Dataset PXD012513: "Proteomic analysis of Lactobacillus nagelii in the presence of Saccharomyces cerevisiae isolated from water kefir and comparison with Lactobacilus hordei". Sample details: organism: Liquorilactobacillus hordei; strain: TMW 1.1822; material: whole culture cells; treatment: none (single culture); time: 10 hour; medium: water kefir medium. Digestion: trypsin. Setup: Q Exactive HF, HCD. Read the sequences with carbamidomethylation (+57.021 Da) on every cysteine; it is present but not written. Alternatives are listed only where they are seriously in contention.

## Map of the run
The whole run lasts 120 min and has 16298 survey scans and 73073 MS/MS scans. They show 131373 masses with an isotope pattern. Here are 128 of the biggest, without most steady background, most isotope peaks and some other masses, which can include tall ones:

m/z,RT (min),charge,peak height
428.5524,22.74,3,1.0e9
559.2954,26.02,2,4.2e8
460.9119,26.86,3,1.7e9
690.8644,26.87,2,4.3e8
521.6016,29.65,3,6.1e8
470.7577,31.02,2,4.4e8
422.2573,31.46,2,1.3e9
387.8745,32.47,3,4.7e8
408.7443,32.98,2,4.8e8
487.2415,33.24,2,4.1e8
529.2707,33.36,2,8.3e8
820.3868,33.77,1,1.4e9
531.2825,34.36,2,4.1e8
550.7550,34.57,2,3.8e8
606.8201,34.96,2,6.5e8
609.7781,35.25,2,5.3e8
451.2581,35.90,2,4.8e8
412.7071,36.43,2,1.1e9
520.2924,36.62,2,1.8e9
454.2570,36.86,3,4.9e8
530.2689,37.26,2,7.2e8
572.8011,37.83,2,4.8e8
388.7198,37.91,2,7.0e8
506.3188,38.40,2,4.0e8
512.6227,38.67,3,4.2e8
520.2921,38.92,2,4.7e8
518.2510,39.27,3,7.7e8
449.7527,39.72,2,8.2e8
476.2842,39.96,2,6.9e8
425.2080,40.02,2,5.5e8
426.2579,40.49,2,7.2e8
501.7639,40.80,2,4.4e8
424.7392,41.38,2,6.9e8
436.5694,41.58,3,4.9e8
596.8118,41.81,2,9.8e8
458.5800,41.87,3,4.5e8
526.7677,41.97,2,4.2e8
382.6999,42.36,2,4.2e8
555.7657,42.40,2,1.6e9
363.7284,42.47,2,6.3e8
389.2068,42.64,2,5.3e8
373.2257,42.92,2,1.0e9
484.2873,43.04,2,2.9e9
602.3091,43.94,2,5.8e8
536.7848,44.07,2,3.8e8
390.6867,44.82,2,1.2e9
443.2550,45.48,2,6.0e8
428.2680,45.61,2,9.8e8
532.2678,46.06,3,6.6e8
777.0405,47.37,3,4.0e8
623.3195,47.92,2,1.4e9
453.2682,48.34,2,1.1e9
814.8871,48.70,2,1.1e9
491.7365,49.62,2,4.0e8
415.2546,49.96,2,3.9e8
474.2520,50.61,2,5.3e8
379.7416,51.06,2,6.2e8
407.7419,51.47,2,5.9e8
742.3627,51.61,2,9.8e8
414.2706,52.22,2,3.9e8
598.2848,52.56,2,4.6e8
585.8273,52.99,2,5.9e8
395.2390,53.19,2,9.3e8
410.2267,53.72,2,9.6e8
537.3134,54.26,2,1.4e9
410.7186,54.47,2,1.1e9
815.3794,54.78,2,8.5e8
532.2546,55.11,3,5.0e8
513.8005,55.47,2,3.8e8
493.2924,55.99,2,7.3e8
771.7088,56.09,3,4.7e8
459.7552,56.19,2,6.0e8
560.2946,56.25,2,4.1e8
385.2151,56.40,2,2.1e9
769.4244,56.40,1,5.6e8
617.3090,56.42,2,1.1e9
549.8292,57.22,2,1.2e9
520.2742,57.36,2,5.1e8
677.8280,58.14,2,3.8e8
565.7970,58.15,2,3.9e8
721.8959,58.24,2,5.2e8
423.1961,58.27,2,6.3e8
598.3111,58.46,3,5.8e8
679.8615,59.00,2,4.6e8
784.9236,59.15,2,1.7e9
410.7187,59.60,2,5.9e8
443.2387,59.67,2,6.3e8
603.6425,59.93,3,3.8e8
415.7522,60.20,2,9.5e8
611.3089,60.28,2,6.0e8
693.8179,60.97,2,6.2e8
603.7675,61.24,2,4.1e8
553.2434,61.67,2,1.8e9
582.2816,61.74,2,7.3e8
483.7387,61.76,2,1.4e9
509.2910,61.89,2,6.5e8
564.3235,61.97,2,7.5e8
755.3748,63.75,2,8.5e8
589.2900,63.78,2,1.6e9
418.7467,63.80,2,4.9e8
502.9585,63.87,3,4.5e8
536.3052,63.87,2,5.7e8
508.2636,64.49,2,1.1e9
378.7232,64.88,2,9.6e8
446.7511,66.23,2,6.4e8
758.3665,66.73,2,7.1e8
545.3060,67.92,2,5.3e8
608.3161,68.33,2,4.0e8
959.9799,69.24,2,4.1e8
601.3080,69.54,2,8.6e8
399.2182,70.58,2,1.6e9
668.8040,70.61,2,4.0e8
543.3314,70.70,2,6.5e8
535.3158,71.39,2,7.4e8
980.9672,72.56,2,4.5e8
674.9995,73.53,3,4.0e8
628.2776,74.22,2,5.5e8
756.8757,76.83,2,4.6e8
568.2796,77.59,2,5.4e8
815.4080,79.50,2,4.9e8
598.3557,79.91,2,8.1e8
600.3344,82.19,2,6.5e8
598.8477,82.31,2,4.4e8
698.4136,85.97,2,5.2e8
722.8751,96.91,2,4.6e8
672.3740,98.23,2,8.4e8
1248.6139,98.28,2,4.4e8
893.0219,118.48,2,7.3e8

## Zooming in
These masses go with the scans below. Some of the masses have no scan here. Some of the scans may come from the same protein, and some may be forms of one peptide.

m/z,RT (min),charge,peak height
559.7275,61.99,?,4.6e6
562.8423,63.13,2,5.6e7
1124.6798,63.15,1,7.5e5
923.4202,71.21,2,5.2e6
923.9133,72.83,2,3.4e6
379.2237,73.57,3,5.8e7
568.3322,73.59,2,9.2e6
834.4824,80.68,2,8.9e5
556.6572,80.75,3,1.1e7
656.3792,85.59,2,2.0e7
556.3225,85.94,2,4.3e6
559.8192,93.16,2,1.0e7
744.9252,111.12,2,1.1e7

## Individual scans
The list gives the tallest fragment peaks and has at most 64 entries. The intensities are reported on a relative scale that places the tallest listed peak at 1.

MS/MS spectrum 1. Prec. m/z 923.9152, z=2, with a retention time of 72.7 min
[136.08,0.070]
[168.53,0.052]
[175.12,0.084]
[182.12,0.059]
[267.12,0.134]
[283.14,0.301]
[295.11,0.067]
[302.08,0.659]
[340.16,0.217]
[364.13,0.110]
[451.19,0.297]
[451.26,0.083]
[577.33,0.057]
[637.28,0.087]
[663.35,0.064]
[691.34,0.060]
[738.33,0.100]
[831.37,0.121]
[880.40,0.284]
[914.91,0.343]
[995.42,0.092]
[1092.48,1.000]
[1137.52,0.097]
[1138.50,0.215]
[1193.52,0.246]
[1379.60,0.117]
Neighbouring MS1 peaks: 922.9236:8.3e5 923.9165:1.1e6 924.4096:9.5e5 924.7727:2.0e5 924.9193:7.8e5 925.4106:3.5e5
Interpreted peaks: 175.12: y1, 451.26: y3, 663.35: y5, 880.40: y7, 995.42: y8, 1092.48: y9, 1193.52: y10, 1379.60: y11, 831.37: y14 2+, 283.14: b3, 340.16: b4, 451.19: b5-NH3, 637.28: b6-NH3, 738.33: b7-NH3, 914.91: prec-H2O 2+, 136.08: immonium Y
Top candidate: QGPGQWTPN[Deamidated]GCPDYLR
Conf.: firm
Next best: none in contention

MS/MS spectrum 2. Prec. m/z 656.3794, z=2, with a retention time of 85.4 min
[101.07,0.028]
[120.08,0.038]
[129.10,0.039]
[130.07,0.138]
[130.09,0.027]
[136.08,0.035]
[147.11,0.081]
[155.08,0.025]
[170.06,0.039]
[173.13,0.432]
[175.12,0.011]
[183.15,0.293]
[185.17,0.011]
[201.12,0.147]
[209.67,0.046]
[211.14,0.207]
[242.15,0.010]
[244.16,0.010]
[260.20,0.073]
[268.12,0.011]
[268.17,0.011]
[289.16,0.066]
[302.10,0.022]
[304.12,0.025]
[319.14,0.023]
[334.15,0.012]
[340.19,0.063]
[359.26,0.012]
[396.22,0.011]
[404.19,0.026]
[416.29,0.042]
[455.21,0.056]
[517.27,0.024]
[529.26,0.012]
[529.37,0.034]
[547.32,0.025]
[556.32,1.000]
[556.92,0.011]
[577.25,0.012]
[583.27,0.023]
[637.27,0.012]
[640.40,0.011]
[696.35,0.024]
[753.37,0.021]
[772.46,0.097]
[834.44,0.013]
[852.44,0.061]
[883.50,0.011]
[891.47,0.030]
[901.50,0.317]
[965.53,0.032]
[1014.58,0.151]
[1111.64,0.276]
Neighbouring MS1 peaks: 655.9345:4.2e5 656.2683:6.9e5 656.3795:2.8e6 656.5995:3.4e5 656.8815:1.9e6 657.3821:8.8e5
Interpreted peaks: 147.11: y1, 260.20: y2, 359.26: y3, 416.29: y4, 529.37: y5, 772.46: y7, 901.50: y8, 1014.58: y9, 1111.64: y10, 556.32: y10 2+, 201.12: b2, 129.10: y1-H2O, 130.09: y1-NH3, 640.40: y6-NH3, 547.32: y10-H2O 2+, 173.13: a2, 183.15: PL-CO internal, 211.14: PL internal, 242.15: QL internal, 340.19: PLE internal, 455.21: PLED internal, 583.27: PLEDQ internal, 696.35: PLEDQL internal, 101.07: immonium Q
Top candidate: TVPLEDQLGVLK
Conf.: firm
Next best: none in contention

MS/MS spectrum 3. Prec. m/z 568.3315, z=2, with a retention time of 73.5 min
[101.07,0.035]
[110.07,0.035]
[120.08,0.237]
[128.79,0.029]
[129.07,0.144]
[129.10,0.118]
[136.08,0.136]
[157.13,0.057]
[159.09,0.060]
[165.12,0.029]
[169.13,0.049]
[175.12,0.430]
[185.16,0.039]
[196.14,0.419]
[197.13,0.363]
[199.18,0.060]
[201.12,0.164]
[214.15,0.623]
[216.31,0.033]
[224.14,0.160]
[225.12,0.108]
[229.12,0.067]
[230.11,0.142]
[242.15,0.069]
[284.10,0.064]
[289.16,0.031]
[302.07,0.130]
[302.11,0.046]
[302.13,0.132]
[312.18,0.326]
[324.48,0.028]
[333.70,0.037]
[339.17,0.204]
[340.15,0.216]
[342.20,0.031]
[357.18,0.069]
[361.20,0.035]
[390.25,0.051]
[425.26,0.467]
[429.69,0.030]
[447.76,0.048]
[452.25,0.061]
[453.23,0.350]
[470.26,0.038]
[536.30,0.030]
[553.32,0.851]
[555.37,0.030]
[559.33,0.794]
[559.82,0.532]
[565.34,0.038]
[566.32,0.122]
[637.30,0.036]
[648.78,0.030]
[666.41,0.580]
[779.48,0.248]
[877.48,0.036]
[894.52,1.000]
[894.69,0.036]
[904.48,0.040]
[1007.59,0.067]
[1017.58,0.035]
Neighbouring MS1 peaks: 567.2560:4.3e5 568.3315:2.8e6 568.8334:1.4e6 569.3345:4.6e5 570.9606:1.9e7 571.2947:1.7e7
Interpreted peaks: 175.12: y1, 312.18: y2, 425.26: y3, 553.32: y4, 666.41: y5, 333.70: y5 2+, 779.48: y6, 390.25: y6 2+, 894.52: y7, 447.76: y7 2+, 1007.59: y8, 242.15: b2, 357.18: b3, 470.26: b4, 536.30: y4-NH3, 877.48: y7-NH3, 224.14: b2-H2O, 225.12: b2-NH3, 339.17: b3-H2O, 340.15: b3-NH3, 452.25: b4-H2O, 453.23: b4-NH3, 565.34: b5-H2O, 566.32: b5-NH3, 101.07: a1, 214.15: a2, 559.33: prec-H2O 2+, 559.82: prec-NH3 2+, 201.12: ID-CO internal, 229.12: ID internal, 342.20: IDL internal, 110.07: immonium H
Top candidate: QIDLLQLHR
Conf.: firm
Next best: none in contention

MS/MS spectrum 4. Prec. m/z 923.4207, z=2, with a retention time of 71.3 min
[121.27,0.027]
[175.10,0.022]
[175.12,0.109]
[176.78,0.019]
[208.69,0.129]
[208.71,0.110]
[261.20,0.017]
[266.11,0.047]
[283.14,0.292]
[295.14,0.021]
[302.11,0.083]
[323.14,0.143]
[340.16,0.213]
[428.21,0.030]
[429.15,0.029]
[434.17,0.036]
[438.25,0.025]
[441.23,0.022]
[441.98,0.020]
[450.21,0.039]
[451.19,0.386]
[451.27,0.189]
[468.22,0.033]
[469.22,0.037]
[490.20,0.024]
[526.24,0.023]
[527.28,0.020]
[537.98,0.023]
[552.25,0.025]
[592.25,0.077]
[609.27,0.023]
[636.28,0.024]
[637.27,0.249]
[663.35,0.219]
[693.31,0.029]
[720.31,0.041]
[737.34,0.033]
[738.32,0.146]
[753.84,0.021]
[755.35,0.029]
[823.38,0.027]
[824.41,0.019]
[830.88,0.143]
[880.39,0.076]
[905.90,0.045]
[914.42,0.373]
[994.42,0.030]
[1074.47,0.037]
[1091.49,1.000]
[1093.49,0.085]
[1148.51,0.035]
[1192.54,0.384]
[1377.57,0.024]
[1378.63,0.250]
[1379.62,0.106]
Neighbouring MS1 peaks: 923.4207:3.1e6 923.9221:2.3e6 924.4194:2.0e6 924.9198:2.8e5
Against scan 1, the neutral mass is about 0.99 Da lighter. The peaks in common include scan 1's b3, b4, y1, y3, y5 and y7. Moved by the same mass, divided by the ion's charge: scan 1's y9 to 1091.49, y10 to 1192.54, y11 to 1378.63, y14 2+ to 830.88.
Interpreted peaks: 175.12: y1, 451.27: y3, 663.35: y5, 823.38: y6, 880.39: y7, 1091.49: y9, 1192.54: y10, 1378.63: y11, 753.84: y12 2+, 830.88: y14 2+, 283.14: b3, 340.16: b4, 468.22: b5, 755.35: b7, 1074.47: y9-NH3, 266.11: b3-NH3, 323.14: b4-NH3, 450.21: b5-H2O, 451.19: b5-NH3, 636.28: b6-H2O, 637.27: b6-NH3, 737.34: b7-H2O, 738.32: b7-NH3, 1377.57: b13-H2O, 914.42: prec-H2O 2+, 429.15: PNGC internal, 469.22: PGQW internal
Top candidate: QGPGQWTPNGCPDYLR
Conf.: firm
Next best: none in contention

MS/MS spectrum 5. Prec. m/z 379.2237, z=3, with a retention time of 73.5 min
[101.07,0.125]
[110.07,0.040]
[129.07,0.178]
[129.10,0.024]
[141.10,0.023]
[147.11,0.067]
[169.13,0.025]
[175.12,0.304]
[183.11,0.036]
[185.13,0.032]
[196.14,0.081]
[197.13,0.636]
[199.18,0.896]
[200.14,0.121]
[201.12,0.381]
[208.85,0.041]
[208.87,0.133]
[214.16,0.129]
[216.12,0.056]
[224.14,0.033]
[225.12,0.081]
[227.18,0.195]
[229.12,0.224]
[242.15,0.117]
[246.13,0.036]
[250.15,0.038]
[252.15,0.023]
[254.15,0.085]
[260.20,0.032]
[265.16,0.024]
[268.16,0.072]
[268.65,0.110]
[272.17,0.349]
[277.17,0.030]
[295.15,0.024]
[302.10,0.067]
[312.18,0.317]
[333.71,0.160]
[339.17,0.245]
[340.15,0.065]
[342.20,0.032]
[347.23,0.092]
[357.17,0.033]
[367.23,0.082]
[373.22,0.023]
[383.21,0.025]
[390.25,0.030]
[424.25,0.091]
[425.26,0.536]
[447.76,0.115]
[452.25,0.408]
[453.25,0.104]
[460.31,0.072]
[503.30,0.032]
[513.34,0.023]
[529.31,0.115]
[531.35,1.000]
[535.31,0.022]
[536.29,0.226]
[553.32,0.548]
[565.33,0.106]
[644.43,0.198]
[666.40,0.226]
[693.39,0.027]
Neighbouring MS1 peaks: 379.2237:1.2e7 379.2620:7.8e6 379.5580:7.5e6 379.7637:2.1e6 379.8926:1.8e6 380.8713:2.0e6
Same neutral mass as scan 3, in a different charge state and at about the same time. Shared peaks include scan 3's y1, y2, y3, y4, y5, y5 2+, y6 2+ and y7 2+.
Interpreted peaks: 175.12: y1, 312.18: y2, 425.26: y3, 553.32: y4, 277.17: y4 2+, 666.40: y5, 333.71: y5 2+, 390.25: y6 2+, 447.76: y7 2+, 242.15: b2, 357.17: b3, 295.15: y2-NH3, 535.31: y4-H2O, 536.29: y4-NH3, 268.65: y4-NH3 2+, 224.14: b2-H2O, 225.12: b2-NH3, 339.17: b3-H2O, 340.15: b3-NH3, 452.25: b4-H2O, 565.33: b5-H2O, 693.39: b6-H2O, 101.07: a1, 214.16: a2, 373.22: prec-H2O 3+, 201.12: ID-CO internal, 229.12: ID internal, 342.20: IDL internal, 110.07: immonium H
Top candidate: QIDLLQLHR
Conf.: firm
Next best: none in contention
Likely co-fragmented peptide: LIALSIK [z=2] - 147.11: y1, 227.18: b2, 260.20: y2, 347.23: y3, 460.31: y4, 531.35: y5, 644.43: y6

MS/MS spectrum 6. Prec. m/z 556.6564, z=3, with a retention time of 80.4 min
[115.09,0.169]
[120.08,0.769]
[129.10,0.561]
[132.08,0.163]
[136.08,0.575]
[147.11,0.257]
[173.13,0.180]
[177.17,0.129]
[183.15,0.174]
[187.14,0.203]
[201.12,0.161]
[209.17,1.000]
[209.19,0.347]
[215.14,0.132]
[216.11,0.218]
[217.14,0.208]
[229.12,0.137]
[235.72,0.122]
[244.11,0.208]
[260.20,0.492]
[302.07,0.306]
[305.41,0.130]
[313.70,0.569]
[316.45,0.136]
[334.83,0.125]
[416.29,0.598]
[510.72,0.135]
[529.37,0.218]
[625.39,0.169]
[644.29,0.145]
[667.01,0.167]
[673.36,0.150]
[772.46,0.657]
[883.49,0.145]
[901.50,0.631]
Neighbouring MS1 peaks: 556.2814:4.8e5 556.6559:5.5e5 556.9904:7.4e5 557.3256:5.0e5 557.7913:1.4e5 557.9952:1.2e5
Compared with scan 2, this peptide measures about 356.20 Da heavier. Recurring here: scan 2's y1, y2, y4, y5, y7 and y8.
Interpreted peaks: 147.11: y1, 260.20: y2, 416.29: y4, 529.37: y5, 772.46: y7, 901.50: y8, 229.12: b2, 129.10: y1-H2O, 883.49: y8-H2O, 201.12: a2
Top candidate: IDKTVPLEDQLGVLK
Conf.: firm
Next best: none in contention

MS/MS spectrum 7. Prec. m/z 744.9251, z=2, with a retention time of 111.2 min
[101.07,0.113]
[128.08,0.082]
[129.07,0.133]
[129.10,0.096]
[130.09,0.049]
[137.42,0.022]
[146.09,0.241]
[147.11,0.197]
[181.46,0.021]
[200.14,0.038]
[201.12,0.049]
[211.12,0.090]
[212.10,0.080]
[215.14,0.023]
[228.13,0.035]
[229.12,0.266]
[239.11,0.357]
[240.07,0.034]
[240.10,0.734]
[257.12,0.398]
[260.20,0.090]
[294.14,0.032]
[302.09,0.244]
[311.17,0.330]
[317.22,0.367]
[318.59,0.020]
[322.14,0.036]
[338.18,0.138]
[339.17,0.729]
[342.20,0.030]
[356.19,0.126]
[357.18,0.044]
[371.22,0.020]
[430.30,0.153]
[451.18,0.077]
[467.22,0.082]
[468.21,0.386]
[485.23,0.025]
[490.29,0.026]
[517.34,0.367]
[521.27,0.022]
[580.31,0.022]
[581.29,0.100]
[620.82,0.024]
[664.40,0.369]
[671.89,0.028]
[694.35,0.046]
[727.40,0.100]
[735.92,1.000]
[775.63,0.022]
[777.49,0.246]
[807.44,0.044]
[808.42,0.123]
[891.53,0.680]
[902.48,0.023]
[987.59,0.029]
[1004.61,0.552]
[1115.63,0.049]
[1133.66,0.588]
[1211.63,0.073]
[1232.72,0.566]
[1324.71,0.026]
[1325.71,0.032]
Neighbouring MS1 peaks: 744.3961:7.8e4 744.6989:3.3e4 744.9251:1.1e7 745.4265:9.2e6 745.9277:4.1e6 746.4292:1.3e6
Interpreted peaks: 147.11: y1, 260.20: y2, 317.22: y3, 430.30: y4, 517.34: y5, 664.40: y6, 777.49: y7, 891.53: y8, 1004.61: y9, 1133.66: y10, 1232.72: y11, 257.12: b2, 356.19: b3, 485.23: b4, 129.10: y1-H2O, 130.09: y1-NH3, 987.59: y9-NH3, 1115.63: y10-H2O, 671.89: y12-H2O 2+, 239.11: b2-H2O, 240.10: b2-NH3, 338.18: b3-H2O, 339.17: b3-NH3, 467.22: b4-H2O, 468.21: b4-NH3, 580.31: b5-H2O, 581.29: b5-NH3, 694.35: b6-H2O, 807.44: b7-H2O, 808.42: b7-NH3, 1211.63: b11-H2O, 1325.71: b12-NH3, 101.07: a1, 735.92: prec-H2O 2+, 200.14: QV-CO internal, 201.12: SL internal, 228.13: QV internal, 229.12: VE internal, 342.20: VEL internal, 357.18: QVE internal
Top candidate: QQVELNLFSLGLK
Conf.: firm
Next best: none in contention

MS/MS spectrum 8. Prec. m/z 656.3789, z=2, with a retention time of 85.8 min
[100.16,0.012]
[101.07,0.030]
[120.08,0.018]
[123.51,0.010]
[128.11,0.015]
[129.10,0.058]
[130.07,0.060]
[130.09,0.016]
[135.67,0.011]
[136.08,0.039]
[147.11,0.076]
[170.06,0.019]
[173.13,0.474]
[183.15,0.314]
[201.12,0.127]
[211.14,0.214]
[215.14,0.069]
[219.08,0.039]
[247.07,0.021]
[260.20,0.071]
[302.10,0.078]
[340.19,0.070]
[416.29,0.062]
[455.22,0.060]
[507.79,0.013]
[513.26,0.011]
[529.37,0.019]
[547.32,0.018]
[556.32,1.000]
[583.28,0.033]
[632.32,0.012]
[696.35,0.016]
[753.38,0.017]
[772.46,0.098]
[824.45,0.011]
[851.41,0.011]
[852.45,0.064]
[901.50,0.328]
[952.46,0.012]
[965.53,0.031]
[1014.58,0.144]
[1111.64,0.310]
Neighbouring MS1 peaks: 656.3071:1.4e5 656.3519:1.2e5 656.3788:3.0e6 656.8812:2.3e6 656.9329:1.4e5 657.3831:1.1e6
The same precursor as scan 2 and at about the same time. Shared peaks include scan 2's y2, y4, y5, y7, y8, y9, y10 and y10 2+.
Interpreted peaks: 147.11: y1, 260.20: y2, 416.29: y4, 529.37: y5, 772.46: y7, 901.50: y8, 1014.58: y9, 507.79: y9 2+, 1111.64: y10, 556.32: y10 2+, 201.12: b2, 129.10: y1-H2O, 130.09: y1-NH3, 547.32: y10-H2O 2+, 173.13: a2, 183.15: PL-CO internal, 211.14: PL internal, 340.19: PLE internal, 455.22: PLED internal, 696.35: PLEDQL internal, 101.07: immonium Q
Top candidate: TVPLEDQLGVLK
Conf.: firm
Next best: none in contention

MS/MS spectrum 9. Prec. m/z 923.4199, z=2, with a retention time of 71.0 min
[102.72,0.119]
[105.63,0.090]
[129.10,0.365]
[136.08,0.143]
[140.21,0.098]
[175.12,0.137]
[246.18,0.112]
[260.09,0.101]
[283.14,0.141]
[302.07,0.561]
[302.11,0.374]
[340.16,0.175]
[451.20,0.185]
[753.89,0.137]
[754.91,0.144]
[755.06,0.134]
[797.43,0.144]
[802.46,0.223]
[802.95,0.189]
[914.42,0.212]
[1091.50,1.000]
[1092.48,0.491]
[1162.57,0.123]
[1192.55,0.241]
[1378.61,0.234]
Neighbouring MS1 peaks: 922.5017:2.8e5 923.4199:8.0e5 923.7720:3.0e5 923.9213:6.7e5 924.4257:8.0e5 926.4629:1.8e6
Same precursor as scan 4 and at about the same time. Shared peaks include scan 4's b3, b4, y1, y9, y10 and y11.
Interpreted peaks: 175.12: y1, 1091.50: y9, 1192.55: y10, 1378.61: y11, 283.14: b3, 340.16: b4, 451.20: b5-NH3, 914.42: prec-H2O 2+, 136.08: immonium Y
Top candidate: QGPGQWTPNGCPDYLR
Conf.: good
Next best: none in contention

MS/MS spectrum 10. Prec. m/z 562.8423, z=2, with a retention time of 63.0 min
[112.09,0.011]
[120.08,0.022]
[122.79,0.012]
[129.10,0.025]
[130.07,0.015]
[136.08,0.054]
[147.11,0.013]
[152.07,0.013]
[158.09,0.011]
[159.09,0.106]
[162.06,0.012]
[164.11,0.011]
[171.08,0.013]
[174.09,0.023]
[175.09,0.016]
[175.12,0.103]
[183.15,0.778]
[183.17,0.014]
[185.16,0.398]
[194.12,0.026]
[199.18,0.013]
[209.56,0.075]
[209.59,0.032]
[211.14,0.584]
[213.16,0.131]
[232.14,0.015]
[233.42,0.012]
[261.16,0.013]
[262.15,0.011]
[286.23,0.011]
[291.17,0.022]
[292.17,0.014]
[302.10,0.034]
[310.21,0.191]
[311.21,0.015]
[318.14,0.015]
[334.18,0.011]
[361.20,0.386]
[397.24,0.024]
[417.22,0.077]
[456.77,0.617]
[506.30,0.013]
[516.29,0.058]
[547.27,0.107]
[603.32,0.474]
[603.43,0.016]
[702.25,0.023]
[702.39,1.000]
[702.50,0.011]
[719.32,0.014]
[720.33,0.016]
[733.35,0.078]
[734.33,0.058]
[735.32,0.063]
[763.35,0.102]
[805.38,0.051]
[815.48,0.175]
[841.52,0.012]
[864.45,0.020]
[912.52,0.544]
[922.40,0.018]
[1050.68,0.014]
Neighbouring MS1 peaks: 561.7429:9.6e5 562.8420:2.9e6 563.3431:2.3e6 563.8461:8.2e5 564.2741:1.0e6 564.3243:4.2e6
Interpreted peaks: 175.12: y1, 417.22: y3, 516.29: y4, 603.32: y5, 702.39: y6, 815.48: y7, 912.52: y8, 456.77: y8 2+, 506.30: y9 2+, 213.16: b2, 310.21: b3, 158.09: y1-NH3, 185.16: a2, 183.15: PI-CO internal, 211.14: PI internal, 397.24: PIVS internal, 112.09: immonium R-NH3
Top candidate: IVPIVSVQNR
Conf.: firm
Next best: none in contention

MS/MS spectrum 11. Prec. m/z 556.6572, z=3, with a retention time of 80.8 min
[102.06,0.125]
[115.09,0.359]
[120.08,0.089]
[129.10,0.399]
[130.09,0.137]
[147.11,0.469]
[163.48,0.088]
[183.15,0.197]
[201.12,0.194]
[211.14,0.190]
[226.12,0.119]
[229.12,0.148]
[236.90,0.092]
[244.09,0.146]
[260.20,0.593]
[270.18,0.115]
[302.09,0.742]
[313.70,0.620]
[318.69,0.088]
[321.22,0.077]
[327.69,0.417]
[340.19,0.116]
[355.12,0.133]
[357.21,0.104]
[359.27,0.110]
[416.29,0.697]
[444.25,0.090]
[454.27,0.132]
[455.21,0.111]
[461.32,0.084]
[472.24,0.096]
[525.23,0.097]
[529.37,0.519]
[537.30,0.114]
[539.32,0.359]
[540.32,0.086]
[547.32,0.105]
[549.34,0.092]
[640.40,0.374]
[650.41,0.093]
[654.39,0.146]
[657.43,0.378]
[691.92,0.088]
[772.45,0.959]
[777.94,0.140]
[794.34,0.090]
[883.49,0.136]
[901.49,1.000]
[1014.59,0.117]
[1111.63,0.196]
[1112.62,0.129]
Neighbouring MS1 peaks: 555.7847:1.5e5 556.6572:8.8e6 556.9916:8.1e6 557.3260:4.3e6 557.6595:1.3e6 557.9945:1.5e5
The same precursor as scan 6 and at about the same time. Shared peaks include that scan's b2, y1, y2, y4, y5, y7 and y8.
Interpreted peaks: 147.11: y1, 260.20: y2, 359.27: y3, 416.29: y4, 529.37: y5, 657.43: y6, 772.45: y7, 901.49: y8, 1014.59: y9, 1111.63: y10, 777.94: y14 2+, 229.12: b2, 357.21: b3, 654.39: b6, 327.69: b6 2+, 129.10: y1-H2O, 130.09: y1-NH3, 640.40: y6-NH3, 883.49: y8-H2O, 547.32: y10-H2O 2+, 340.19: b3-NH3, 539.32: b5-H2O, 318.69: b6-H2O 2+, 201.12: a2, 183.15: PL-CO internal, 211.14: PL internal, 244.09: DQ internal, 270.18: LGV internal, 444.25: DKTV internal, 455.21: PLED internal, 102.06: immonium E
Top candidate: IDKTVPLEDQLGVLK
Conf.: firm
Next best: none in contention

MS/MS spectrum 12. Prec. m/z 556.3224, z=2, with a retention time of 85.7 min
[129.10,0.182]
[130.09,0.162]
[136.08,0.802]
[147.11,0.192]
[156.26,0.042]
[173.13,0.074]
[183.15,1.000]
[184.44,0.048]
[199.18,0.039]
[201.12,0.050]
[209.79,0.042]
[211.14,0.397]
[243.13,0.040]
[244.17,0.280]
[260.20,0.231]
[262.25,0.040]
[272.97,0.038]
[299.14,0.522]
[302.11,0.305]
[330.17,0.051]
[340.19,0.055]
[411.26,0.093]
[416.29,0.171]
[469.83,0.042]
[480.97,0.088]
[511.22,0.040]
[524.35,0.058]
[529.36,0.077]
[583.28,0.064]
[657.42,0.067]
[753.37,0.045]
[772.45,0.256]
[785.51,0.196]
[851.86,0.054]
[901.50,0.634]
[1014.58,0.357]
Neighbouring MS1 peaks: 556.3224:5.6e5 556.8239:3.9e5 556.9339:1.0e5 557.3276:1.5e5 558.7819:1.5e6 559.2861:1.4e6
Against scan 8, the neutral mass is about 200.11 Da lighter. Recurring here: that scan's y1, y2, y4, y5, y7, y8 and y9.
Interpreted peaks: 147.11: y1, 260.20: y2, 416.29: y4, 529.36: y5, 657.42: y6, 772.45: y7, 901.50: y8, 1014.58: y9, 211.14: b2, 340.19: b3, 583.28: b5, 753.37: b7, 129.10: y1-H2O, 130.09: y1-NH3, 183.15: a2, 243.13: LE internal
Top candidate: PLEDQLGVLK
Conf.: firm
Next best: none in contention

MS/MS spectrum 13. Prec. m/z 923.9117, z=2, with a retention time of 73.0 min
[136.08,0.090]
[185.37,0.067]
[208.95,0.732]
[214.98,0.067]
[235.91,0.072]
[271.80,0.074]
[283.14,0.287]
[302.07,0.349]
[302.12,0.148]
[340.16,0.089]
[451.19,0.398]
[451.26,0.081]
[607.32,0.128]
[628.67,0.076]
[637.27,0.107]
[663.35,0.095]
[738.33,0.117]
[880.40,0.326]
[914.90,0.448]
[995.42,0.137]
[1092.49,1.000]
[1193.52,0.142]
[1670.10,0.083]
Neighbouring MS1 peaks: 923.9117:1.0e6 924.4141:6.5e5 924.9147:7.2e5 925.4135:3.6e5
Same precursor as scan 1 and at about the same time. The peaks in common include scan 1's b3, b4, y3, y5, y7, y8, y9 and y10.
Interpreted peaks: 451.26: y3, 663.35: y5, 880.40: y7, 995.42: y8, 1092.49: y9, 1193.52: y10, 283.14: b3, 340.16: b4, 451.19: b5-NH3, 637.27: b6-NH3, 914.90: prec-H2O 2+, 136.08: immonium Y
Top candidate: QGPGQWTPN[Deamidated]GCPDYLR
Conf.: firm
Next best: none in contention

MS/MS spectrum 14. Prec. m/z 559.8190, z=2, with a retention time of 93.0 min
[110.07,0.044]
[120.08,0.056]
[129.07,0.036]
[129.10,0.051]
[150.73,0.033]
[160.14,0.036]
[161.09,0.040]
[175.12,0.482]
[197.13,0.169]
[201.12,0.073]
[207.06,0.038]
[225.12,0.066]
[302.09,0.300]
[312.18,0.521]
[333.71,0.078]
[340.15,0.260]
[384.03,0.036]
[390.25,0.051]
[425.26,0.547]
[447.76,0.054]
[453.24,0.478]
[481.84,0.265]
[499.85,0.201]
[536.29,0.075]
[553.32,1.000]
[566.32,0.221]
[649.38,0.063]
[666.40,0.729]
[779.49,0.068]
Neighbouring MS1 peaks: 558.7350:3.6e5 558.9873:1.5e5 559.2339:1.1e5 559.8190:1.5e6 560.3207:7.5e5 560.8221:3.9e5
Against scan 3, this peptide measures about 17.03 Da lighter. Recurring here: that scan's y2, y3, y4, y5, y5 2+, y6, y6 2+ and y7 2+. Moved by the same mass: scan 3's b2 to 225.12, b3 to 340.15, b4 to 453.24.
Interpreted peaks: 175.12: y1, 312.18: y2, 425.26: y3, 553.32: y4, 666.40: y5, 333.71: y5 2+, 779.49: y6, 390.25: y6 2+, 447.76: y7 2+, 225.12: b2, 340.15: b3, 453.24: b4, 566.32: b5, 536.29: y4-NH3, 649.38: y5-NH3, 197.13: a2, 110.07: immonium H
Top candidate: [Gln->pyro-Glu]-QIDLLQLHR
Conf.: firm
Next best: none in contention

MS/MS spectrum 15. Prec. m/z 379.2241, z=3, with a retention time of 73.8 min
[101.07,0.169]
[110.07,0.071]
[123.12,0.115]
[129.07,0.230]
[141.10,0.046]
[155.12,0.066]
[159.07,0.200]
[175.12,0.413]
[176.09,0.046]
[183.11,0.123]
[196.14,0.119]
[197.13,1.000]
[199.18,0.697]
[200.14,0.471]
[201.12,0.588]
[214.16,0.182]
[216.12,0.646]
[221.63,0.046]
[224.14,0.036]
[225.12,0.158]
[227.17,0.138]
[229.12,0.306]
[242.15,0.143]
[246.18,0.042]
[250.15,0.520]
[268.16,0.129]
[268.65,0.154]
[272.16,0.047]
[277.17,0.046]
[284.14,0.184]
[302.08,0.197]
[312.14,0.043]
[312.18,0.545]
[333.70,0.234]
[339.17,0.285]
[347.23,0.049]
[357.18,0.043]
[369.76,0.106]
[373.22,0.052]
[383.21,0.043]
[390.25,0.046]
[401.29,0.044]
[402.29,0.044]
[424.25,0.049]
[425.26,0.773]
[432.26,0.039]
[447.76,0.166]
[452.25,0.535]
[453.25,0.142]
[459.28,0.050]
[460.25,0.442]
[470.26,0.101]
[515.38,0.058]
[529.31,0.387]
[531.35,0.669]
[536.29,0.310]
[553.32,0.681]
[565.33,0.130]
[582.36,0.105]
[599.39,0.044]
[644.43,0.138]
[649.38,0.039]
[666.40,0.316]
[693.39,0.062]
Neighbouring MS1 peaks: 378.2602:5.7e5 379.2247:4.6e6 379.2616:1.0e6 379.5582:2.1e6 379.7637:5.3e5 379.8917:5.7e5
Same precursor as scan 5 and at about the same time. The peaks in common include that scan's y2, y3, y4, y4 2+, y5, y5 2+, y6 2+ and y7 2+.
Interpreted peaks: 175.12: y1, 312.18: y2, 425.26: y3, 553.32: y4, 277.17: y4 2+, 666.40: y5, 333.70: y5 2+, 390.25: y6 2+, 447.76: y7 2+, 242.15: b2, 357.18: b3, 470.26: b4, 536.29: y4-NH3, 268.65: y4-NH3 2+, 649.38: y5-NH3, 224.14: b2-H2O, 225.12: b2-NH3, 339.17: b3-H2O, 452.25: b4-H2O, 565.33: b5-H2O, 693.39: b6-H2O, 101.07: a1, 214.16: a2, 373.22: prec-H2O 3+, 199.18: LL-CO internal, 201.12: ID-CO internal, 227.17: LL internal, 229.12: ID internal, 110.07: immonium H
Top candidate: QIDLLQLHR
Conf.: firm
Next best: none in contention

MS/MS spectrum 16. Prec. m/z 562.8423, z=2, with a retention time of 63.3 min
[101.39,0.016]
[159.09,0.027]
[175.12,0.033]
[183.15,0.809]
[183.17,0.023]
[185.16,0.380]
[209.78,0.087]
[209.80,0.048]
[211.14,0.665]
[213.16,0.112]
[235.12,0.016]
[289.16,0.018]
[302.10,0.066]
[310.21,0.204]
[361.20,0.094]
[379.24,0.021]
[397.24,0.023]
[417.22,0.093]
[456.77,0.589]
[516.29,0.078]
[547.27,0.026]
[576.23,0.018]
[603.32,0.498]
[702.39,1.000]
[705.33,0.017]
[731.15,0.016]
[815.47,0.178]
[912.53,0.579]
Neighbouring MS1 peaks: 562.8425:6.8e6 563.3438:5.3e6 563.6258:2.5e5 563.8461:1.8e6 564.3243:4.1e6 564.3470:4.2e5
Same precursor as scan 10 and at about the same time. The peaks in common include scan 10's y1, y3, y4, y5, y6, y7, y8 and y8 2+.
Interpreted peaks: 175.12: y1, 289.16: y2, 417.22: y3, 516.29: y4, 603.32: y5, 702.39: y6, 815.47: y7, 912.53: y8, 456.77: y8 2+, 213.16: b2, 310.21: b3, 185.16: a2, 183.15: PI-CO internal, 211.14: PI internal, 397.24: PIVS internal
Top candidate: IVPIVSVQNR
Conf.: firm
Next best: none in contention

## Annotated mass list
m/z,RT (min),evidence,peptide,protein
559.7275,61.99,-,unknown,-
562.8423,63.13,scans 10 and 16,IVPIVSVQNR,Aldo/keto reductase (A0A3Q8C8E5)
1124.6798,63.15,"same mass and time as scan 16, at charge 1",IVPIVSVQNR,Aldo/keto reductase (A0A3Q8C8E5)
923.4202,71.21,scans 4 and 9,QGPGQWTPNGCPDYLR,Aldo/keto reductase (A0A3Q8C8E5)
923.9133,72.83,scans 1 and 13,QGPGQWTPN[Deamidated]GCPDYLR,Aldo/keto reductase (A0A3Q8C8E5)
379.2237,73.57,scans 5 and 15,QIDLLQLHR,Aldo/keto reductase (A0A3Q8C8E5)
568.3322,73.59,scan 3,QIDLLQLHR,Aldo/keto reductase (A0A3Q8C8E5)
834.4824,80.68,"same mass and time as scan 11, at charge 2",IDKTVPLEDQLGVLK,Aldo/keto reductase (A0A3Q8C8E5)
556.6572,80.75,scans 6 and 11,IDKTVPLEDQLGVLK,Aldo/keto reductase (A0A3Q8C8E5)
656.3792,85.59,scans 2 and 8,TVPLEDQLGVLK,Aldo/keto reductase (A0A3Q8C8E5)
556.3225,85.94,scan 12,PLEDQLGVLK,Aldo/keto reductase (A0A3Q8C8E5)
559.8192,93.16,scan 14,[Gln->pyro-Glu]-QIDLLQLHR,Aldo/keto reductase (A0A3Q8C8E5)
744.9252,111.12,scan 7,QQVELNLFSLGLK,Aldo/keto reductase (A0A3Q8C8E5)

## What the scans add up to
- Scans 1, 2, 3, 4, 5, 6, 7, 8, 9, 10, 11, 12, 13, 14, 15 and 16: 7 peptides of Aldo/keto reductase (BSQ49_00595, A0A3Q8C8E5, Liquorilactobacillus hordei). These scans cover residues 91-143 and 170-179 of its 279 residues.